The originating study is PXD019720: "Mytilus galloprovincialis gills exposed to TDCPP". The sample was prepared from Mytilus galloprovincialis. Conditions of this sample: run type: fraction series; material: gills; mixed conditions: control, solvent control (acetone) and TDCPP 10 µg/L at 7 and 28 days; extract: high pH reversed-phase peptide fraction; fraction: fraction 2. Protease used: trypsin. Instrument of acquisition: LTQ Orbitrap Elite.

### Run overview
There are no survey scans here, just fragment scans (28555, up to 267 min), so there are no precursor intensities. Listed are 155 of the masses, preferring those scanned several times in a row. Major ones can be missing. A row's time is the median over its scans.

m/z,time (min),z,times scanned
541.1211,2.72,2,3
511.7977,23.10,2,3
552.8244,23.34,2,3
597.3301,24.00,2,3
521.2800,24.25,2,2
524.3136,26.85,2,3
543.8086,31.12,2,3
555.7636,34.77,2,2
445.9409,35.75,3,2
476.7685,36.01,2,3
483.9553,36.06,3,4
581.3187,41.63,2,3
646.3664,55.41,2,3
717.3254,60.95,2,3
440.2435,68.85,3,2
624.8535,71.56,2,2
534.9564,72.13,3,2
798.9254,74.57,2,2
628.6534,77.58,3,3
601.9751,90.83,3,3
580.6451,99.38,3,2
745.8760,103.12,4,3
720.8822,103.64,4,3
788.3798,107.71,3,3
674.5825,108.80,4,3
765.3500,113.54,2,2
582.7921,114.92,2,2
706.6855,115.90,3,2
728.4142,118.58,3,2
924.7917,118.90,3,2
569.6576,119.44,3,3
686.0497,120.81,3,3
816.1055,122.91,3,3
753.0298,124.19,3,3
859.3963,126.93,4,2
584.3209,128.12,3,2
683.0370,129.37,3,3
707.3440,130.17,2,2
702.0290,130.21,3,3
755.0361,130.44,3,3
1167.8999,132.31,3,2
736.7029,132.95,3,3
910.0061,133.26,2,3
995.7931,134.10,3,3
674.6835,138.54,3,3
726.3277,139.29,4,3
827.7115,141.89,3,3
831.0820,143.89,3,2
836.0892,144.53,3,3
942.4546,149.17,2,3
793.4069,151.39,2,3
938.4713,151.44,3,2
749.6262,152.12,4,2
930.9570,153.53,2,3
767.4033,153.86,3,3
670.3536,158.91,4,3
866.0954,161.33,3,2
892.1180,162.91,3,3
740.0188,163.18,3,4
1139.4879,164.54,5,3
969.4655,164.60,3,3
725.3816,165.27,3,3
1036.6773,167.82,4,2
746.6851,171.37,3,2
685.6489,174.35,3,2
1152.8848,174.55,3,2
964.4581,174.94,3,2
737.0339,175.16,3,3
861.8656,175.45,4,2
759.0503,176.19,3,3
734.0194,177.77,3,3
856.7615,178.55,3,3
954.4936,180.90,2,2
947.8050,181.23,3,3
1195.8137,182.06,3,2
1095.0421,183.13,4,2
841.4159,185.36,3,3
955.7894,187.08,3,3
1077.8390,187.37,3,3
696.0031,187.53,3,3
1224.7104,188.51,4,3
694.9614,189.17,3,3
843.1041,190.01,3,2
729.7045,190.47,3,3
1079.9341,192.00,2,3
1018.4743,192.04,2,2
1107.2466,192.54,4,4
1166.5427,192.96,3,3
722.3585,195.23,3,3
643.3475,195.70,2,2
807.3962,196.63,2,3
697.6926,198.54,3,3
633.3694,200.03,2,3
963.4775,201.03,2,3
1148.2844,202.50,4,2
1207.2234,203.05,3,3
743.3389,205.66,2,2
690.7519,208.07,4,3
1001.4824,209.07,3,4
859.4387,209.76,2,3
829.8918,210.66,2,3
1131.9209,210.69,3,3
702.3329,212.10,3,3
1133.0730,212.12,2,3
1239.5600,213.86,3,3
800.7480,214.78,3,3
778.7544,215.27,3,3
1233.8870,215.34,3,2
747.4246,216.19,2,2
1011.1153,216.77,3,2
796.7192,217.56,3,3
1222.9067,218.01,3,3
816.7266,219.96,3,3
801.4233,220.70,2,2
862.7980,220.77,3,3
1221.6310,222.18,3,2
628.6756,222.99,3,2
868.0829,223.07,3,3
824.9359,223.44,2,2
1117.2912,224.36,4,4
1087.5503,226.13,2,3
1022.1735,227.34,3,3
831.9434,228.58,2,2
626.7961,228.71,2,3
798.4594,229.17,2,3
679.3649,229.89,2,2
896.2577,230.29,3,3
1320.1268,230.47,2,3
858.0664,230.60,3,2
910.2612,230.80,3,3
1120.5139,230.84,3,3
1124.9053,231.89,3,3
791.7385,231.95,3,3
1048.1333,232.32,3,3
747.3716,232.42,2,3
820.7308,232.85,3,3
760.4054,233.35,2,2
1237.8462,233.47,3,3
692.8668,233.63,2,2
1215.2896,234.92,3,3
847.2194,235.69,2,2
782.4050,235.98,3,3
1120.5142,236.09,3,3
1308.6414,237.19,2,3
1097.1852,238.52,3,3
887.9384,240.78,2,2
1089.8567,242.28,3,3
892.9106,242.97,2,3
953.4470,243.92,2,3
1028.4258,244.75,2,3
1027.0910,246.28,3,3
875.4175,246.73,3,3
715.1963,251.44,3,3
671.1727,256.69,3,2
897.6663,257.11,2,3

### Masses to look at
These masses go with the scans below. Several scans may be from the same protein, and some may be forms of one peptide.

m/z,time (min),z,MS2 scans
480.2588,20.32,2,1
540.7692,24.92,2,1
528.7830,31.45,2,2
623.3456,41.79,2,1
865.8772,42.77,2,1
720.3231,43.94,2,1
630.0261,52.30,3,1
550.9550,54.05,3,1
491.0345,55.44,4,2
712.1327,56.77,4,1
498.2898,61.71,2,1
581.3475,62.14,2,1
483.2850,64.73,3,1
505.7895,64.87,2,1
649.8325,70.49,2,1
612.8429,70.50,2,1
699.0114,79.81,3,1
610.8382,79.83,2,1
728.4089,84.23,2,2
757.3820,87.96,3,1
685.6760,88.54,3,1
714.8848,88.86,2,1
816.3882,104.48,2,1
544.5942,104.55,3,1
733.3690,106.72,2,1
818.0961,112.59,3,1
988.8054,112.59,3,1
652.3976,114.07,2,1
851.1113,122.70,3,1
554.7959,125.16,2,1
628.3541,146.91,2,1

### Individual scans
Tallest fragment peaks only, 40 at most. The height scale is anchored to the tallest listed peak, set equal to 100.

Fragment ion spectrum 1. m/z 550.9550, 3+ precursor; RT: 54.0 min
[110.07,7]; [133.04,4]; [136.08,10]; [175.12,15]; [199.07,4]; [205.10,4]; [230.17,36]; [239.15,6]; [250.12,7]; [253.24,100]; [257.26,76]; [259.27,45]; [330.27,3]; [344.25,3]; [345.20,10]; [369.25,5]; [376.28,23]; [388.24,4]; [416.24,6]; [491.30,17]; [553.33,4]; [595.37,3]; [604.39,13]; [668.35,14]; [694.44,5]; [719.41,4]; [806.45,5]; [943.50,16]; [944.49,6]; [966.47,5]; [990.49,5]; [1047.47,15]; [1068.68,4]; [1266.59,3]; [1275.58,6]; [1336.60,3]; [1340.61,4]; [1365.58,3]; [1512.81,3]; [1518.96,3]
Likeliest peptide: [TMT6plex]-RPSDC[Carbamidomethyl]SDLDK[TMT6plex], probability 0.98
Assigned peaks: imm. C(cam) = 133.04, cleaved tag = 230.17, y1 = 376.28, y2 = 491.30, b3-NH3 = 553.33, y3 = 604.39, b4-NH3 = 668.35, y4 = 719.41, y5 = 806.45, y6 = 966.47, b7 = 1047.47, b9 = 1275.58

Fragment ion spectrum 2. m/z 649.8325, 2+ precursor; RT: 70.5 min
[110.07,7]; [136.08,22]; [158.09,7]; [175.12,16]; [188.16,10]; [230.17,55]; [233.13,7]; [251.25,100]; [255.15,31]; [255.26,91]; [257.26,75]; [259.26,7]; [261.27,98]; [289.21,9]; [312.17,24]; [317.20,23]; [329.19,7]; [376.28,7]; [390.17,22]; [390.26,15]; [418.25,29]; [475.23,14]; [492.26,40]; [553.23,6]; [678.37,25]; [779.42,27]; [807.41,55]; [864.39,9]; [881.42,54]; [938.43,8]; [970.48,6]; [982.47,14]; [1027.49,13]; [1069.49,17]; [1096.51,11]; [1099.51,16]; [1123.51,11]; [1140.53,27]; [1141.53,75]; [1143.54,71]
Likeliest peptide: [TMT6plex]-STPYEYGPR, probability 0.99
Assigned peaks: imm. Y = 136.08, y1-NH3 = 158.09, y1 = 175.12, cleaved tag = 230.17, y2-NH3 = 255.15, a1 = 289.21, y3-NH3 = 312.17, b1 = 317.20, y3 = 329.19, PYE internal = 390.17, a2 = 390.26, b2 = 418.25, y4-NH3 = 475.23, y4 = 492.26, PYEY internal = 553.23, b4 = 678.37, a5 = 779.42, b5 = 807.41, y7-NH3 = 864.39, y7 = 881.42, b6 = 970.48, y8 = 982.47, b7 = 1027.49

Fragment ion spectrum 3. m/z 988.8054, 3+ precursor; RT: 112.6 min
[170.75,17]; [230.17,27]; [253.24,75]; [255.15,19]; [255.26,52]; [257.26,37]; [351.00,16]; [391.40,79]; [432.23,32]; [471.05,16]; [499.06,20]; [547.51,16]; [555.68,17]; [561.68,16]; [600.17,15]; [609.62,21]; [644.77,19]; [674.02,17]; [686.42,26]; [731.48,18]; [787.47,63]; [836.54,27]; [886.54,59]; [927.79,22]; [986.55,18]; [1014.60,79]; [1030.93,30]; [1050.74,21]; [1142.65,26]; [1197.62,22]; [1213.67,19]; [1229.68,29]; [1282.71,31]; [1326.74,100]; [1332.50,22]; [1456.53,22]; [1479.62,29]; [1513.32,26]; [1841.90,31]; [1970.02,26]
Likeliest peptide: [TMT6plex]-SDC[Carbamidomethyl]RDGSDELNC[Carbamidomethyl]PSQQVTISITPR, probability 0.90
Assigned peaks: cleaved tag = 230.17, y2-NH3 = 255.15, b2 = 432.23, y6 = 686.42, y7 = 787.47, y8 = 886.54, y9 = 1014.60, b16-H2O^2+ = 1030.93, y10 = 1142.65, y12 = 1326.74

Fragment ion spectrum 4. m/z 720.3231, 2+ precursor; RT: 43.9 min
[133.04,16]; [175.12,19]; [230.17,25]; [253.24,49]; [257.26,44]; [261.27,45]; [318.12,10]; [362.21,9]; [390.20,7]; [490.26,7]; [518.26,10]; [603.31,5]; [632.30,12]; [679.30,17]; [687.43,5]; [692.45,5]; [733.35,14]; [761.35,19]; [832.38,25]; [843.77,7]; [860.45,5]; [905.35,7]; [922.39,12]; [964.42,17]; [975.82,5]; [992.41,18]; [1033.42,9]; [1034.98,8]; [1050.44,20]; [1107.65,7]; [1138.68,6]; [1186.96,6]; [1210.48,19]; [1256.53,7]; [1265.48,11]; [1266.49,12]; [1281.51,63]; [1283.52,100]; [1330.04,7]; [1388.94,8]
Likeliest peptide: [TMT6plex]-C[Carbamidomethyl]QNEAC[Carbamidomethyl]IC[Carbamidomethyl]R, probability 0.99
Assigned peaks: imm. C(cam) = 133.04, y1 = 175.12, cleaved tag = 230.17, y2-NH3 = 318.12, a1 = 362.21, b1 = 390.20, a2 = 490.26, b2 = 518.26, b3 = 632.30, y5 = 679.30, a4 = 733.35, b4 = 761.35, b5 = 832.38, y7-NH3 = 905.35, y7 = 922.39, a6 = 964.42, b6 = 992.41, y8-NH3 = 1033.42, y8 = 1050.44

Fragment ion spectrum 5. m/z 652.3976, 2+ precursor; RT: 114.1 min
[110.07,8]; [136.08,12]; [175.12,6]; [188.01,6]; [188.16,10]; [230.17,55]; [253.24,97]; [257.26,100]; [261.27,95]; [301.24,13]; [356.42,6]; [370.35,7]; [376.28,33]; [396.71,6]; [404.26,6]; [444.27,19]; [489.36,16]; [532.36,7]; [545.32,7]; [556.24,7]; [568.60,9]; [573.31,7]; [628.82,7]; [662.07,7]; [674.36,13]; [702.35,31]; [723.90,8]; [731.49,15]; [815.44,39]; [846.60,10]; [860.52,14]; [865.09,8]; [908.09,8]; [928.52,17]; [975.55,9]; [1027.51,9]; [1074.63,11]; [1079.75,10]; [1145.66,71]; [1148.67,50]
Likeliest peptide: [TMT6plex]-VDEELIK[TMT6plex], probability 0.85 / [TMT6plex]-VDEEILK[TMT6plex], probability 0.05
The I/L forms fit the peaks equally well.
Assigned peaks (best match): cleaved tag = 230.17, a1 = 301.24, y1 = 376.28, b2 = 444.27, y2 = 489.36, a3 = 545.32, b3 = 573.31, a4 = 674.36, b4 = 702.35, y4 = 731.49, b5 = 815.44, y5 = 860.52, b6 = 928.52, y6 = 975.55

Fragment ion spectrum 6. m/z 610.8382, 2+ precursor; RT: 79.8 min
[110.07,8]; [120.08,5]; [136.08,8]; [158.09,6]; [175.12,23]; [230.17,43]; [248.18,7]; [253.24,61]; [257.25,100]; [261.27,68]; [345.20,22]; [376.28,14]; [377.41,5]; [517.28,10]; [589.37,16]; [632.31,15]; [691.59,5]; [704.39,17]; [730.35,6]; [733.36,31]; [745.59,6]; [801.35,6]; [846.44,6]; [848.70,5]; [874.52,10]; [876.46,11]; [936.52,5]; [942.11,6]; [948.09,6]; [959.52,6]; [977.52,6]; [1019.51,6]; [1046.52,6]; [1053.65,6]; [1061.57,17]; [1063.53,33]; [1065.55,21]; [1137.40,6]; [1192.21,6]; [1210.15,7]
Likeliest peptide: [TMT6plex]-TADDTILSR, probability 0.99
Assigned peaks: y1-NH3 = 158.09, y1 = 175.12, cleaved tag = 230.17, b3 = 517.28, y5 = 589.37, b4 = 632.31, y6 = 704.39, b5 = 733.36, b6 = 846.44, b7 = 959.52

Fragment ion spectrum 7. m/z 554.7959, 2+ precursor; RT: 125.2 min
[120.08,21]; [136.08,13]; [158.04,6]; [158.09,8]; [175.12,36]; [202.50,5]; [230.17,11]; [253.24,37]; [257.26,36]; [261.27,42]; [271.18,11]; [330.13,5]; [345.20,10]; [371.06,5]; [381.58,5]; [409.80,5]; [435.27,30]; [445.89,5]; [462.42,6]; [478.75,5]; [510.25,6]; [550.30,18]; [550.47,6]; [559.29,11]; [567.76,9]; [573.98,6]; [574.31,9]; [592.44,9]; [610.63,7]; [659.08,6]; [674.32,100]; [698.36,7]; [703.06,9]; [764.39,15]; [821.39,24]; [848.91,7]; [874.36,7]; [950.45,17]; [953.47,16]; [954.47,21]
Likeliest peptide: [TMT6plex]-DVDDFLR, probability 0.95
Assigned peaks: imm. F = 120.08, y1-NH3 = 158.09, y1 = 175.12, cleaved tag = 230.17, y2-NH3 = 271.18, VDD internal = 330.13, b1 = 345.20, y3 = 435.27, y4 = 550.30, b3 = 559.29, b4 = 674.32, y6 = 764.39, b5 = 821.39

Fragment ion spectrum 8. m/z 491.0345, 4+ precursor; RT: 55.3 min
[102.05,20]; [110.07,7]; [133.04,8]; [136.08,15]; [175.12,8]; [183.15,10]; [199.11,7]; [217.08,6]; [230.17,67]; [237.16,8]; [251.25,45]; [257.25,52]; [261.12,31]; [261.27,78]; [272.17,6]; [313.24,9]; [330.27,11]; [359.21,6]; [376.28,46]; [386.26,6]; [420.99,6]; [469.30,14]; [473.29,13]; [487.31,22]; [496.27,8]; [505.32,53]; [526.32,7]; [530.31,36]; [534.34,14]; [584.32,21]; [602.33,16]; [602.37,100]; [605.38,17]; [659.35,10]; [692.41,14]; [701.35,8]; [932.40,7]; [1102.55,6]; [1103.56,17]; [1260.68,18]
Likeliest peptide: EK[TMT6plex]DEGK[TMT6plex]DVPEK[TMT6plex], probability 0.99
Assigned peaks: a1 = 102.05, cleaved tag = 230.17, y1 = 376.28, b2-H2O = 469.30, b2 = 487.31, y2 = 505.32, GK[TMT6plex]D internal = 530.31, b3-H2O = 584.32, b3 = 602.33, y3 = 602.37, K[TMT6plex]DEG internal = 659.35, b7 = 1260.68

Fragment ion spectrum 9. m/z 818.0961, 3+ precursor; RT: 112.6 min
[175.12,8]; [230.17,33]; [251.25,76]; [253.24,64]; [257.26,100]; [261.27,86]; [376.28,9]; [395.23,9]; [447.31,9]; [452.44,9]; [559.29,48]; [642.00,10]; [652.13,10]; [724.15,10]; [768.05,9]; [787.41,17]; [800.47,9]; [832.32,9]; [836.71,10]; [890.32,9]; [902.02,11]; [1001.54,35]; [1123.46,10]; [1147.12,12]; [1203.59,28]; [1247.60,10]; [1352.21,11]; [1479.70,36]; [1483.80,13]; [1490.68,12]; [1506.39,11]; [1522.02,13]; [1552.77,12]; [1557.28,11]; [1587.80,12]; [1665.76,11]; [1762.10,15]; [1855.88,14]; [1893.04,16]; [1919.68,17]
Likeliest peptide: [TMT6plex]-AK[TMT6plex]EADFESDTLLDQQQR, probability 0.99
Assigned peaks: y1 = 175.12, cleaved tag = 230.17, y4 = 559.29, y6 = 787.41, y8 = 1001.54, y10 = 1203.59, y12 = 1479.70, b10 = 1552.77, y14 = 1665.76

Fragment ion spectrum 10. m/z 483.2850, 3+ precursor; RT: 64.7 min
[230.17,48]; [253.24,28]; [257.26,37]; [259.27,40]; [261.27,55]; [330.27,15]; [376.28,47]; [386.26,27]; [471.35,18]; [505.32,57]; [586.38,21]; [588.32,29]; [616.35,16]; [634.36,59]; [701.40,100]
Likeliest peptide: LK[TMT6plex]DDLEEK[TMT6plex], probability 0.99
Assigned peaks: cleaved tag = 230.17, y1 = 376.28, b2 = 471.35, y2 = 505.32, b3 = 586.38, K[TMT6plex]DD internal = 588.32, y3-H2O = 616.35, y3 = 634.36, b4 = 701.40

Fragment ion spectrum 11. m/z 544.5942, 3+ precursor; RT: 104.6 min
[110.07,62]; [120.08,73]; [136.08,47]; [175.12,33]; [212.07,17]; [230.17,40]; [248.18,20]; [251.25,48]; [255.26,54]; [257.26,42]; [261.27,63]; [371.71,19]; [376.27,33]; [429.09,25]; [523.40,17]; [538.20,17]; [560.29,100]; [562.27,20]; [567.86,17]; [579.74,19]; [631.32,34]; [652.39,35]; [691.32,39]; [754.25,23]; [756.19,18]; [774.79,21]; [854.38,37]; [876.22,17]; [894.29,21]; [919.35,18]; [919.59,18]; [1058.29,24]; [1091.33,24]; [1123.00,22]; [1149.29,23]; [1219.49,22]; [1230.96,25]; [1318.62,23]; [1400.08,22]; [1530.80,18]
Likeliest peptide: [TMT6plex]-SAGDAFYENC[Carbamidomethyl]IR, probability 0.99
Assigned peaks: imm. F = 120.08, imm. Y = 136.08, y1 = 175.12, cleaved tag = 230.17, b4 = 560.29, y4 = 562.27, b5 = 631.32, y5 = 691.32, y6 = 854.38

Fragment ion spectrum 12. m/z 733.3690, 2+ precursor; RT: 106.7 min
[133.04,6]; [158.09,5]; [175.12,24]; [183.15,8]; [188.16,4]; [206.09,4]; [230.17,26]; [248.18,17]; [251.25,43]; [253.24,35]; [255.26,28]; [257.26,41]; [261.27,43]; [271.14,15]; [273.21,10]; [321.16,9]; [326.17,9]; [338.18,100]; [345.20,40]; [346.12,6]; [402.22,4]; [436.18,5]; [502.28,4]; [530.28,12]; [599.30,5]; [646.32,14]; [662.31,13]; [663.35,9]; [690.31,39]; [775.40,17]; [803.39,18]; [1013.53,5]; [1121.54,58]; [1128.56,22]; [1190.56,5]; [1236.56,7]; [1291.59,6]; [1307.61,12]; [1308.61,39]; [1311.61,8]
Likeliest peptide: [TMT6plex]-N[Deamidated]GQC[Carbamidomethyl]IPIDYR, probability 0.99
Assigned peaks: imm. C(cam) = 133.04, y1-NH3 = 158.09, y1 = 175.12, cleaved tag = 230.17, y2-NH3 = 321.16, PID internal = 326.17, y2 = 338.18, b1 = 345.20, GQC[Carbamidomethyl] internal = 346.12, b2 = 402.22, y3-NH3 = 436.18, a3 = 502.28, b3 = 530.28, y5-NH3 = 646.32, a4 = 662.31, y5 = 663.35, b4 = 690.31, a5 = 775.40, b5 = 803.39, b7 = 1013.53, y9 = 1121.54, b8 = 1128.56

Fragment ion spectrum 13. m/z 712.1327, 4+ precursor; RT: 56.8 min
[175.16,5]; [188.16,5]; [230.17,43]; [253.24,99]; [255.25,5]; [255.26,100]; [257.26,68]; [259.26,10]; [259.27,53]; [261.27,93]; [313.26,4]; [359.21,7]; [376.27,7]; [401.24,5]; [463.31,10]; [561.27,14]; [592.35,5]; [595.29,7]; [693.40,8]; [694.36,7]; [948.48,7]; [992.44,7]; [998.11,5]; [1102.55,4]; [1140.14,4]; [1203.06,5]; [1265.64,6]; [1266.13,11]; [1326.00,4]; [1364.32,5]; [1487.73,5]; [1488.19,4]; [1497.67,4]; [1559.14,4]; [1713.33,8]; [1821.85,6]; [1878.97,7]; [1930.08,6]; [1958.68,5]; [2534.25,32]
Likeliest peptide: [TMT6plex]-ESDSNTESK[TMT6plex]EETK[TMT6plex]TESK[TMT6plex], probability 0.90
Assigned peaks: cleaved tag = 230.17, b1 = 359.21, y1 = 376.27, y2 = 463.31, b3 = 561.27, y3 = 592.35, y4 = 693.40, b7 = 992.44

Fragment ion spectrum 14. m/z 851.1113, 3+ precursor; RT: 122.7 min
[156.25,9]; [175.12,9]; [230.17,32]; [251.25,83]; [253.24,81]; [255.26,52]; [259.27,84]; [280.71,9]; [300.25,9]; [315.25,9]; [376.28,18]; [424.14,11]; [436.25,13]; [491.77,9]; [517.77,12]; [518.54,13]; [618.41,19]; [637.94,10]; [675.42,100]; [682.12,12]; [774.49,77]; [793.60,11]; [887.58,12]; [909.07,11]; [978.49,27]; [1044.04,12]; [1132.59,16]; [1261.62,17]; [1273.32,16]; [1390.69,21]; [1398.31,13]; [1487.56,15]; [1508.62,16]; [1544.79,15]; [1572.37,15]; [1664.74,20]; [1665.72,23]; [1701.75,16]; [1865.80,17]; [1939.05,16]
Likeliest peptide: [TMT6plex]-GK[TMT6plex]DEEDEEC[Carbamidomethyl]NIVGELK[TMT6plex], probability 0.99
Assigned peaks: cleaved tag = 230.17, y1 = 376.28, b4-NH3^2+ = 436.25, y3 = 618.41, y4 = 675.42, y5 = 774.49, y6 = 887.58, b6 = 1132.59, b10 = 1664.74

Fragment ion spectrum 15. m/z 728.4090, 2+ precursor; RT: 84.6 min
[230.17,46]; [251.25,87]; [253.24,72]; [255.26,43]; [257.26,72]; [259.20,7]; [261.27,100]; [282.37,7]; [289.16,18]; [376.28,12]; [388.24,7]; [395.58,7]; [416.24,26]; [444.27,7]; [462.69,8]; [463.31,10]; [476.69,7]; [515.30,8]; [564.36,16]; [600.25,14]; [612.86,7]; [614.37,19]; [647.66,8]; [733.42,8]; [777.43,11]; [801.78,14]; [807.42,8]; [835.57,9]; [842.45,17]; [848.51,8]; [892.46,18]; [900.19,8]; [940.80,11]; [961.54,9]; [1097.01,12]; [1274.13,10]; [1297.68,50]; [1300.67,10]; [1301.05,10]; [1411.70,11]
Likeliest peptide: [TMT6plex]-GEVVYDTSK[TMT6plex], probability 0.99
Assigned peaks: cleaved tag = 230.17, a1 = 259.20, y1 = 376.28, a2 = 388.24, b2 = 416.24, y2 = 463.31, b3 = 515.30, y3 = 564.36, b4 = 614.37, b5 = 777.43, y5 = 842.45, b6 = 892.46

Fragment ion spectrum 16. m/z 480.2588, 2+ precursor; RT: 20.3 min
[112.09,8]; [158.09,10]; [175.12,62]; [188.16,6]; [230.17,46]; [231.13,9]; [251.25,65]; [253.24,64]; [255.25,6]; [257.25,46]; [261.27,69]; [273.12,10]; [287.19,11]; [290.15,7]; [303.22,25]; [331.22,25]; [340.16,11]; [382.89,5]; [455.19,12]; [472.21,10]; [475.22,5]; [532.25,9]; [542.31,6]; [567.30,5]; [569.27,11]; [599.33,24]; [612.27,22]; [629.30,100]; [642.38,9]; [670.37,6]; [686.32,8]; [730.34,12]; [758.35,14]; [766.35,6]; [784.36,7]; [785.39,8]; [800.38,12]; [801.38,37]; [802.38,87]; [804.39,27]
Likeliest peptide: [TMT6plex]-TPGGGADR, probability 0.99
Assigned peaks: imm. R-NH3 = 112.09, y1-NH3 = 158.09, y1 = 175.12, cleaved tag = 230.17, y2-NH3 = 273.12, y2 = 290.15, a1 = 303.22, b1 = 331.22, PGGGA internal = 340.16, PGGGAD internal = 455.19, y5 = 475.22, y6 = 532.25, b4 = 542.31, b5 = 599.33, y7-NH3 = 612.27, y7 = 629.30, a6 = 642.38, b6 = 670.37, b7 = 785.39

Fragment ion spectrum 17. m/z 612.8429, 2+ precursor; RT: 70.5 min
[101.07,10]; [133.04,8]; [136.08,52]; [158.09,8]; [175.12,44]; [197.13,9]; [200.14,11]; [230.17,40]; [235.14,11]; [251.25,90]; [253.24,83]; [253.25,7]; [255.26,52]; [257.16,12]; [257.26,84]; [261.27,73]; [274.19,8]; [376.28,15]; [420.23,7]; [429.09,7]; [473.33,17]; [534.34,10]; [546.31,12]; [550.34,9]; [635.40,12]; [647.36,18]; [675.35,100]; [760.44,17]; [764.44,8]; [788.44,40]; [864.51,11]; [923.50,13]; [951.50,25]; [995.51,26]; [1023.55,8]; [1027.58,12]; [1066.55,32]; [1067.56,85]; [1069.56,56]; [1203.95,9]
Likeliest peptide: [TMT6plex]-GTTGEIYVR, probability 0.90
Assigned peaks: imm. Y = 136.08, y1-NH3 = 158.09, y1 = 175.12, cleaved tag = 230.17, y2-NH3 = 257.16, y2 = 274.19, y3-NH3 = 420.23, b4 = 546.31, y4 = 550.34, a5 = 647.36, b5 = 675.35, a6 = 760.44, b6 = 788.44, b7 = 951.50

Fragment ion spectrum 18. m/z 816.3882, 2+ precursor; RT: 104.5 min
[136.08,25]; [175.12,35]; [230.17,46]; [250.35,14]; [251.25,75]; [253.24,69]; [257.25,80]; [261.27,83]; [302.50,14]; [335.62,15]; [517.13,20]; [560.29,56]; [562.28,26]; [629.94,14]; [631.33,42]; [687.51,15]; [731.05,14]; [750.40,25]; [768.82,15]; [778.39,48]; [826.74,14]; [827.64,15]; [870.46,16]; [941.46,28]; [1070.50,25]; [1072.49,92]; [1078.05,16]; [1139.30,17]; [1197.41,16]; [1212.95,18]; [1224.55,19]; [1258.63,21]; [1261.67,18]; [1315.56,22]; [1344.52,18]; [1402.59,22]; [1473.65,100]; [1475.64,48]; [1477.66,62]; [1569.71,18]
The same neutral mass as scan 11, in a different charge state and at about the same time. Shared peaks include scan 11's b4, b5, y1 and y4.
Likeliest peptide: [TMT6plex]-SAGDAFYENC[Carbamidomethyl]IR, probability 0.99
Assigned peaks: imm. Y = 136.08, y1 = 175.12, cleaved tag = 230.17, b4 = 560.29, y4 = 562.28, b5 = 631.33, a6 = 750.40, b6 = 778.39, b7 = 941.46, b8 = 1070.50, y8 = 1072.49, y11 = 1315.56

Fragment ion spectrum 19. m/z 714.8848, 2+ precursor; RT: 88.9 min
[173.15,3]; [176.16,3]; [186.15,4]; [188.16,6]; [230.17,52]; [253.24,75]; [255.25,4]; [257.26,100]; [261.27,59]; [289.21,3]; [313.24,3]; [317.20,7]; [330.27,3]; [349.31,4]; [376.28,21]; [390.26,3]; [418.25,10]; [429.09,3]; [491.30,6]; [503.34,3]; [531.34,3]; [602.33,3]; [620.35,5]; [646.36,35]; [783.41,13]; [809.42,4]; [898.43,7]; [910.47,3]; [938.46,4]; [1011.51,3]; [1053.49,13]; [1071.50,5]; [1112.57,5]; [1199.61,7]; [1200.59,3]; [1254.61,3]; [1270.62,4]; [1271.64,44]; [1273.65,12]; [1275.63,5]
Likeliest peptide: [TMT6plex]-STLDYEDK[TMT6plex], probability 0.99
Assigned peaks: cleaved tag = 230.17, a1 = 289.21, b1 = 317.20, y1 = 376.28, a2 = 390.26, b2 = 418.25, y2 = 491.30, a3 = 503.34, b3 = 531.34, y3-H2O = 602.33, y3 = 620.35, b4 = 646.36, y4 = 783.41, b5 = 809.42, y5 = 898.43, a6 = 910.47, b6 = 938.46, b7 = 1053.49, y7 = 1112.57

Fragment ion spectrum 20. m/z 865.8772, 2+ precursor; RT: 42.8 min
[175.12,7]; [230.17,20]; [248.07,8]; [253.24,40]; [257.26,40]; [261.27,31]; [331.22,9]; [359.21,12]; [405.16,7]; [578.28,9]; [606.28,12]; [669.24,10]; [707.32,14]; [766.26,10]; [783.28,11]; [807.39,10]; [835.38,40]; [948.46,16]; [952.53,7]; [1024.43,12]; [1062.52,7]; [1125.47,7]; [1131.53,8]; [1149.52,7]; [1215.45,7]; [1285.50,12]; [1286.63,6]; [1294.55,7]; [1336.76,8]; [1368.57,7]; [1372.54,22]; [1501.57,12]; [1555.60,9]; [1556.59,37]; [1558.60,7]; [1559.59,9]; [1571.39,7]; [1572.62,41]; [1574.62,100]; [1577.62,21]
Likeliest peptide: [TMT6plex]-ESC[Carbamidomethyl]TQINSC[Carbamidomethyl]SC[Carbamidomethyl]R, probability 0.99
Assigned peaks: y1 = 175.12, cleaved tag = 230.17, a1 = 331.22, b1 = 359.21, y3-NH3 = 405.16, a3 = 578.28, b3 = 606.28, y5 = 669.24, b4 = 707.32, y6-NH3 = 766.26, y6 = 783.28, a5 = 807.39, b5 = 835.38, b6 = 948.46, y8 = 1024.43, b7 = 1062.52, y9 = 1125.47, b8-H2O = 1131.53, b8 = 1149.52, y10 = 1285.50, y11 = 1372.54

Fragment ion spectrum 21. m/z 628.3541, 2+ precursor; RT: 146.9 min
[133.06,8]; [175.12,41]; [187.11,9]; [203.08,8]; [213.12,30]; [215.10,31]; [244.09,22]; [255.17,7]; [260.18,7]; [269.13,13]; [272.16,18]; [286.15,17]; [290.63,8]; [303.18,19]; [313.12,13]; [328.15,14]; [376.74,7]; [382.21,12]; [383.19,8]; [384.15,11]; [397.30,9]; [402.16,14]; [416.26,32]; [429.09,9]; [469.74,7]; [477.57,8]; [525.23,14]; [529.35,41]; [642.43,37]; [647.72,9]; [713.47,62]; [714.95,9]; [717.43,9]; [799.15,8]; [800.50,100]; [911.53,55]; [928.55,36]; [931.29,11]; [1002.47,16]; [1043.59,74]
Likeliest peptide: [Acetyl]-AVDQSALLLQR, probability 0.99
Assigned peaks: y1 = 175.12, VD-CO internal = 187.11, b2 = 213.12, VD internal = 215.10, DQ internal = 244.09, SAL internal = 272.16, y2-NH3 = 286.15, y2 = 303.18, b3 = 328.15, DQSA internal = 402.16, y3 = 416.26, b5-H2O = 525.23, y4 = 529.35, y5 = 642.43, y6 = 713.47, y7 = 800.50, y8-NH3 = 911.53, y8 = 928.55, y9 = 1043.59

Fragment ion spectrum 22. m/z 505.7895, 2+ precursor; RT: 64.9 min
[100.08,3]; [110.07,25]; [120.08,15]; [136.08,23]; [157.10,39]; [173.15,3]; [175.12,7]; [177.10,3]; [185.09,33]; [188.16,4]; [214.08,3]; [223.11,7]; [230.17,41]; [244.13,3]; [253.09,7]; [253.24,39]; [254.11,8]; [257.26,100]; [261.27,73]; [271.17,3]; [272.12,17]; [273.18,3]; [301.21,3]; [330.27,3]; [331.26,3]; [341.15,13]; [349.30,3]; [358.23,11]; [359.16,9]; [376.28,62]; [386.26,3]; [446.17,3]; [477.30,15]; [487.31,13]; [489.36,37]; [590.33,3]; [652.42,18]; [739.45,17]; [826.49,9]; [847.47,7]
Likeliest peptide: GVSDIYK[TMT6plex], probability 0.85
Assigned peaks: imm. Y = 136.08, b2 = 157.10, cleaved tag = 230.17, b3 = 244.13, b4-H2O = 341.15, b4 = 359.16, y1 = 376.28, y3 = 652.42

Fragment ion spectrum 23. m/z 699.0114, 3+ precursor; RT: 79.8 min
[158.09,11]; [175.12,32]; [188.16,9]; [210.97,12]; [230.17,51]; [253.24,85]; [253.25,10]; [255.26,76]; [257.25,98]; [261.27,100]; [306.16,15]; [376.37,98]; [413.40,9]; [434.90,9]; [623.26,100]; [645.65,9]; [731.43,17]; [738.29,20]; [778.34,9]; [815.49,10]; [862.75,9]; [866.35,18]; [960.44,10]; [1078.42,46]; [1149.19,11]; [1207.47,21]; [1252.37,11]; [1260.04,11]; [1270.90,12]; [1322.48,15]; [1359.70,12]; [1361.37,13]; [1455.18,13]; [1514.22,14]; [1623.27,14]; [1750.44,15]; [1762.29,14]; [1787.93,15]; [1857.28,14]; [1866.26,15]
Likeliest peptide: [TMT6plex]-SVK[TMT6plex]DEPDQN[Deamidated]GMEMR, probability 0.99
Assigned peaks: y1-NH3 = 158.09, y1 = 175.12, cleaved tag = 230.17, y2 = 306.16, y5 = 623.26, y6 = 738.29, y7 = 866.35, y9 = 1078.42, y10 = 1207.47, y11 = 1322.48

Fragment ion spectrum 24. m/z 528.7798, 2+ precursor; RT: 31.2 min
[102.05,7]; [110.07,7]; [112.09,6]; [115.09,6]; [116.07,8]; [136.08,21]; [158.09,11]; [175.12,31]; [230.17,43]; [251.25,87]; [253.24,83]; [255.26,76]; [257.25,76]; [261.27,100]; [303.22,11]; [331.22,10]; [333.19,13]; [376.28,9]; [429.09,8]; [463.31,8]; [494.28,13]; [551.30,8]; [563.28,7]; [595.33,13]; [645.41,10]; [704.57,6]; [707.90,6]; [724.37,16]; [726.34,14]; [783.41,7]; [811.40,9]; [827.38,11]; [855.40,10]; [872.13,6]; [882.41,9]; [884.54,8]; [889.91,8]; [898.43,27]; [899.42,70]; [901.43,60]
Likeliest peptide: [TMT6plex]-TYTESAR, probability 0.85
Assigned peaks: imm. E = 102.05, imm. R-NH3 = 112.09, imm. Y = 136.08, y1-NH3 = 158.09, y1 = 175.12, cleaved tag = 230.17, a1 = 303.22, b1 = 331.22, y3 = 333.19, b2 = 494.28, y5 = 563.28, b3 = 595.33, b4 = 724.37, y6 = 726.34, a5 = 783.41, b5 = 811.40

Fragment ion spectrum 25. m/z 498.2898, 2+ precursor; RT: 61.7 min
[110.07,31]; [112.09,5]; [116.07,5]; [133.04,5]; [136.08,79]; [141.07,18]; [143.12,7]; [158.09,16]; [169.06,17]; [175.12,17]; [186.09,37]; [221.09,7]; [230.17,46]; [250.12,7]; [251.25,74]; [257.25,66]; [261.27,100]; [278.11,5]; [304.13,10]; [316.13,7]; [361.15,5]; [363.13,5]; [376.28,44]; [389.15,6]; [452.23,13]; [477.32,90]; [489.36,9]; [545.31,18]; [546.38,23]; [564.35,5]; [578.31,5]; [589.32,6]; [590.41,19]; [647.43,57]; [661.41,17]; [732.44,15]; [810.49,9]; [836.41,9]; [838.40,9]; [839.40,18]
Likeliest peptide: ANYGITK[TMT6plex], probability 0.99
Assigned peaks: imm. Y = 136.08, a2 = 158.09, b2-NH3 = 169.06, b2 = 186.09, cleaved tag = 230.17, y1 = 376.28, b4-NH3 = 389.15, y2 = 477.32, y3 = 590.41, y4 = 647.43, y5 = 810.49

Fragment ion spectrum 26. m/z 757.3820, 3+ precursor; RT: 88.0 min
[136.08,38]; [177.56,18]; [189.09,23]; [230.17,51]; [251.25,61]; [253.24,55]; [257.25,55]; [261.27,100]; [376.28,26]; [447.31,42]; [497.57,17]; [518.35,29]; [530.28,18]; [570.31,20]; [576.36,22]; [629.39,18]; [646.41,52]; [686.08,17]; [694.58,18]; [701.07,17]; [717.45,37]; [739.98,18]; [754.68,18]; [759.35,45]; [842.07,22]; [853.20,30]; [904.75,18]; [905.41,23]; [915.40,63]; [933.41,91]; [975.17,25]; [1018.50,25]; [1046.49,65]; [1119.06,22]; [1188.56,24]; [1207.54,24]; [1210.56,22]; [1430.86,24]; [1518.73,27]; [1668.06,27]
Likeliest peptide: [TMT6plex]-GGGEGGDSSLYSEQAQAAK[TMT6plex], probability 0.99
Assigned peaks: imm. Y = 136.08, cleaved tag = 230.17, y1 = 376.28, y2 = 447.31, y3 = 518.35, b4 = 530.28, y4-NH3 = 629.39, y4 = 646.41, y5 = 717.45, b7 = 759.35, a9 = 905.41, b9-H2O = 915.40, b9 = 933.41, a10 = 1018.50, b10 = 1046.49

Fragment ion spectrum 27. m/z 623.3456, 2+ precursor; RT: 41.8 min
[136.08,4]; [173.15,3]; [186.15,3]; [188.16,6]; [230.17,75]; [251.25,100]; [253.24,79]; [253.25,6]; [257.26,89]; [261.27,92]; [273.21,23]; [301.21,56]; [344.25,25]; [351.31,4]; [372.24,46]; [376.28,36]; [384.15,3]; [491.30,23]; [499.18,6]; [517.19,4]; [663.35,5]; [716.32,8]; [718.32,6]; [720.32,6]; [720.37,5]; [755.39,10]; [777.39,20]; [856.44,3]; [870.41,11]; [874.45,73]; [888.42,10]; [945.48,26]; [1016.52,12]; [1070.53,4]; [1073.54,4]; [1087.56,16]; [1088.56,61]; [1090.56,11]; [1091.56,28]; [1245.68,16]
Likeliest peptide: [TMT6plex]-AAPGGGDDK[TMT6plex], probability 0.99
Assigned peaks: cleaved tag = 230.17, a1 = 273.21, b1 = 301.21, a2 = 344.25, b2 = 372.24, y1 = 376.28, PGGGD internal = 384.15, y2 = 491.30, PGGGDD internal = 499.18, y4 = 663.35, y5 = 720.37, b7 = 755.39, y6 = 777.39, y7-H2O = 856.44, b8 = 870.41, y7 = 874.45, y8 = 945.48, precursor = 1245.68

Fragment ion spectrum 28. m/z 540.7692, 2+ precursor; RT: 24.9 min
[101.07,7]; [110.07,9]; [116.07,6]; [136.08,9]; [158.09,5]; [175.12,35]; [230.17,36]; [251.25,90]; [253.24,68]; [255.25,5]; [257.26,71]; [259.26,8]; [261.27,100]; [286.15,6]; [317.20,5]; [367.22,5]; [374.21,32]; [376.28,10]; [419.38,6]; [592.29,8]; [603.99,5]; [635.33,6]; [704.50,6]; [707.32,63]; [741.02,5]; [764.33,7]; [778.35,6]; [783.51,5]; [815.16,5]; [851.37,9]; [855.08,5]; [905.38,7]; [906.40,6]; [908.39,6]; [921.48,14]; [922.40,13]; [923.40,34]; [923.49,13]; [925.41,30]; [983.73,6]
Likeliest peptide: [TMT6plex]-SGMSDAQR, probability 0.95
Assigned peaks: imm. Q = 101.07, y1-NH3 = 158.09, y1 = 175.12, cleaved tag = 230.17, y2-NH3 = 286.15, b1 = 317.20, y3 = 374.21, b4 = 592.29, b5 = 707.32, y7 = 764.33, b6 = 778.35, b7 = 906.40

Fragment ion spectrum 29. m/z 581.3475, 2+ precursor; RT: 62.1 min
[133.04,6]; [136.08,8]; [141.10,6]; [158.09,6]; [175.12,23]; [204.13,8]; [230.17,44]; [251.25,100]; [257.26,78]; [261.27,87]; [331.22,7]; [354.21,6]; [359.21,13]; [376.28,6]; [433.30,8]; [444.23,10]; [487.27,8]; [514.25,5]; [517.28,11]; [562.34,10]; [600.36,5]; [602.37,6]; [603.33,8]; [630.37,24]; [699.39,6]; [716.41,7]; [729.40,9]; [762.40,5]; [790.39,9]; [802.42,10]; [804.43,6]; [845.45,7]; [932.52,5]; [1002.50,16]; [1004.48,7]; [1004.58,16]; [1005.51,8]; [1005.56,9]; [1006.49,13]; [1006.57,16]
Likeliest peptide: [TMT6plex]-AADIEGK[TMT6plex], probability 0.90
Assigned peaks: cleaved tag = 230.17, y1 = 376.28, y2 = 433.30, b3 = 487.27, y3 = 562.34, b4 = 600.36, b5 = 729.40

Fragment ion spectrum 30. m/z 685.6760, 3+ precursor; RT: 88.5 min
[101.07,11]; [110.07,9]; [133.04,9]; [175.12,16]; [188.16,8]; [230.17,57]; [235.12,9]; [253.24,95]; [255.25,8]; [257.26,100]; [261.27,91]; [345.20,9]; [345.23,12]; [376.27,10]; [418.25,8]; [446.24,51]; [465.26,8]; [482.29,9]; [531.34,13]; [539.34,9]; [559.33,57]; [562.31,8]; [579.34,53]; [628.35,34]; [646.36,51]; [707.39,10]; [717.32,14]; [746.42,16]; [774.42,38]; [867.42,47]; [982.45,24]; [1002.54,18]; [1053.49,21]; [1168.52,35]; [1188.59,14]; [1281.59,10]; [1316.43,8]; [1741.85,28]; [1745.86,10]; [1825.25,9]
Likeliest peptide: [TMT6plex]-SEISQLDAN[Deamidated]C[Carbamidomethyl]QPHGIR, probability 0.99
Assigned peaks: imm. Q = 101.07, imm. H = 110.07, imm. C(cam) = 133.04, y1 = 175.12, cleaved tag = 230.17, PH internal = 235.12, y3 = 345.23, a2 = 418.25, b2 = 446.24, y4-NH3 = 465.26, y4 = 482.29, a3 = 531.34, b3 = 559.33, y5-NH3 = 562.31, y5 = 579.34, b4-H2O = 628.35, b4 = 646.36, y6 = 707.39, a5 = 746.42, b5 = 774.42, y7 = 867.42, y8 = 982.45, b7 = 1002.54, y9 = 1053.49, y10 = 1168.52, b9 = 1188.59, y11 = 1281.59

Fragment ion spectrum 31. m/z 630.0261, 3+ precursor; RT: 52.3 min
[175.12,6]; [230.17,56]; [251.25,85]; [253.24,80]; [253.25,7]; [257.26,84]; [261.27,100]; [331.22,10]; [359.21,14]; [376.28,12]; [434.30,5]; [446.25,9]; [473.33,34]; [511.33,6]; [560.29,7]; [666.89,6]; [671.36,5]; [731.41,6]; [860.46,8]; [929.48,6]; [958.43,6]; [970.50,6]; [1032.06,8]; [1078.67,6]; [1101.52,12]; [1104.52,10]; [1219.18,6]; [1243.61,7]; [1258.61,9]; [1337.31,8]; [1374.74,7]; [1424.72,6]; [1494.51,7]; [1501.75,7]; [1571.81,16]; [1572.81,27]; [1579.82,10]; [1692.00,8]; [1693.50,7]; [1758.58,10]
Likeliest peptide: [TMT6plex]-ESPQK[TMT6plex]EEEPK[TMT6plex], probability 0.90
Assigned peaks: cleaved tag = 230.17, a1 = 331.22, b1 = 359.21, y1 = 376.28, b2 = 446.25, y2 = 473.33, b4 = 671.36, y4 = 731.41, y5 = 860.46

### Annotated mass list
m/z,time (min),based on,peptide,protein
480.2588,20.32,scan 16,[TMT6plex]-TPGGGADR,Small subunit ribosomal protein S10e (A0A8B6F519)
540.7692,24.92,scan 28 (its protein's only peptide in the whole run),[TMT6plex]-SGMSDAQR,TRAF3-interacting protein 1 (A0A8B6DSC2) (rests on one peptide)
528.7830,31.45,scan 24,[TMT6plex]-TYTESAR,Heparan sulfate proteoglycan 2 (Perlecan) (A0A8B6H9R0)
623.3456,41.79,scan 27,[TMT6plex]-AAPGGGDDK[TMT6plex],Small subunit ribosomal protein S10e (A0A8B6F519)
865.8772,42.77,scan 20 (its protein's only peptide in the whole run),[TMT6plex]-ESC[Carbamidomethyl]TQINSC[Carbamidomethyl]SC[Carbamidomethyl]R,Cation-dependent mannose-6-phosphate receptor (A0A8B6E012) (rests on one peptide)
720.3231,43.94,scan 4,[TMT6plex]-C[Carbamidomethyl]QNEAC[Carbamidomethyl]IC[Carbamidomethyl]R,Fibrillin 1 (A0A8B6FCU4)
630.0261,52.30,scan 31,[TMT6plex]-ESPQK[TMT6plex]EEEPK[TMT6plex],Heterogeneous nuclear ribonucleoprotein U-like protein 1 (A0A8B6GMB0)
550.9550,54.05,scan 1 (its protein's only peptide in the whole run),[TMT6plex]-RPSDC[Carbamidomethyl]SDLDK[TMT6plex],Ficolin (A0A8B6E8U8) (rests on one peptide)
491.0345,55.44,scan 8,EK[TMT6plex]DEGK[TMT6plex]DVPEK[TMT6plex],Heterogeneous nuclear ribonucleoprotein U-like protein 1 (A0A8B6GMB0)
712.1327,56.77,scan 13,[TMT6plex]-ESDSNTESK[TMT6plex]EETK[TMT6plex]TESK[TMT6plex],Peroxin-19 (A0A8B6H8H9)
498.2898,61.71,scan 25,ANYGITK[TMT6plex],Heterogeneous nuclear ribonucleoprotein U-like protein 1 (A0A8B6GMB0)
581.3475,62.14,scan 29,[TMT6plex]-AADIEGK[TMT6plex],Nesprin-1 (A0A8B6BKF2)
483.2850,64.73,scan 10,LK[TMT6plex]DDLEEK[TMT6plex],Tropomyosin (A0A8B6F509)
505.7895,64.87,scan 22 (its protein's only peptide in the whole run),GVSDIYK[TMT6plex],Ig-like domain-containing protein (A0A8B6F1Z2) (rests on one peptide)
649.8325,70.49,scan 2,[TMT6plex]-STPYEYGPR,Uncharacterized protein (A0A8B6HMS4)
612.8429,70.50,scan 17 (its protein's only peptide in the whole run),[TMT6plex]-GTTGEIYVR,Uncharacterized protein (A0A8B6F6E3) (rests on one peptide)
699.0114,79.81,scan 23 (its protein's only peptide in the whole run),[TMT6plex]-SVK[TMT6plex]DEPDQN[Deamidated]GMEMR,Dual oxidase maturation factor 1 (A0A8B6CAD3) (rests on one peptide)
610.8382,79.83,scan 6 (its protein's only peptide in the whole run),[TMT6plex]-TADDTILSR,Uncharacterized protein (A0A8B6C6F0) (rests on one peptide)
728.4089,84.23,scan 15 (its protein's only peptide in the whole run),[TMT6plex]-GEVVYDTSK[TMT6plex],GDP-L-fucose synthase (A0A8B6CCQ1) (rests on one peptide)
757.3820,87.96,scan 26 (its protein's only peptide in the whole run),[TMT6plex]-GGGEGGDSSLYSEQAQAAK[TMT6plex],Uncharacterized protein (A0A8B6H6F6) (rests on one peptide)
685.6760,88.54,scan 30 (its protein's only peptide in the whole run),[TMT6plex]-SEISQLDAN[Deamidated]C[Carbamidomethyl]QPHGIR,"KH domain-containing, RNA-binding, signal transduction-associated protein 2 (A0A8B6BSC1) (rests on one peptide)"
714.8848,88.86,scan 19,[TMT6plex]-STLDYEDK[TMT6plex],Protocadherin Fat 4 (A0A8B6E396)
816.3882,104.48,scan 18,[TMT6plex]-SAGDAFYENC[Carbamidomethyl]IR,Aubergine (A0A8B6G8F3)
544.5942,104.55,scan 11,[TMT6plex]-SAGDAFYENC[Carbamidomethyl]IR,Aubergine (A0A8B6G8F3)
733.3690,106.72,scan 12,[TMT6plex]-N[Deamidated]GQC[Carbamidomethyl]IPIDYR,Heparan sulfate proteoglycan 2 (Perlecan) (A0A8B6H9R0)
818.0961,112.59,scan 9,[TMT6plex]-AK[TMT6plex]EADFESDTLLDQQQR,Uncharacterized protein (A0A8B6HMS4)
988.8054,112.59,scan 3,[TMT6plex]-SDC[Carbamidomethyl]RDGSDELNC[Carbamidomethyl]PSQQVTISITPR,Heparan sulfate proteoglycan 2 (Perlecan) (A0A8B6H9R0)
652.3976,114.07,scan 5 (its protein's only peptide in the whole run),[TMT6plex]-VDEELIK[TMT6plex],"Tryptophan--tRNA ligase, cytoplasmic (A0A8B6D767) (rests on one peptide)"
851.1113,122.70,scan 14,[TMT6plex]-GK[TMT6plex]DEEDEEC[Carbamidomethyl]NIVGELK[TMT6plex],a variant or close relative of C2 domain-containing protein (A0A8B6FZ76)
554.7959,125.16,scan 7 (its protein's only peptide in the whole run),[TMT6plex]-DVDDFLR,YTH domain-containing protein 1 (A0A8B6BS58) (rests on one peptide)
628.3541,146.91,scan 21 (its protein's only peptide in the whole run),[Acetyl]-AVDQSALLLQR,E2 ubiquitin-conjugating enzyme (A0A8B6FEV1) (rests on one peptide)

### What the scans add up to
- Scans 2 and 9: 2 peptides of Uncharacterized protein (MGAL_10B026829, A0A8B6HMS4). These scans cover residues 941-949 and 1050-1066 of its 1111 residues.
- Scans 3, 12 and 24: 3 peptides of Heparan sulfate proteoglycan 2 (Perlecan) (MGAL_10B082162, A0A8B6H9R0). These scans cover residues 824-847, 914-920 and 947-956 of its 2284 residues.
- Scans 8, 25 and 31: 3 peptides of Heterogeneous nuclear ribonucleoprotein U-like protein 1 (MGAL_10B089237, A0A8B6GMB0). These scans cover residues 115-124, 272-278 and 547-557 of its 823 residues.
- Scans 16 and 27: 2 peptides of Small subunit ribosomal protein S10e (MGAL_10B009147, A0A8B6F519). These scans cover residues 134-141 and 147-155 of its 183 residues.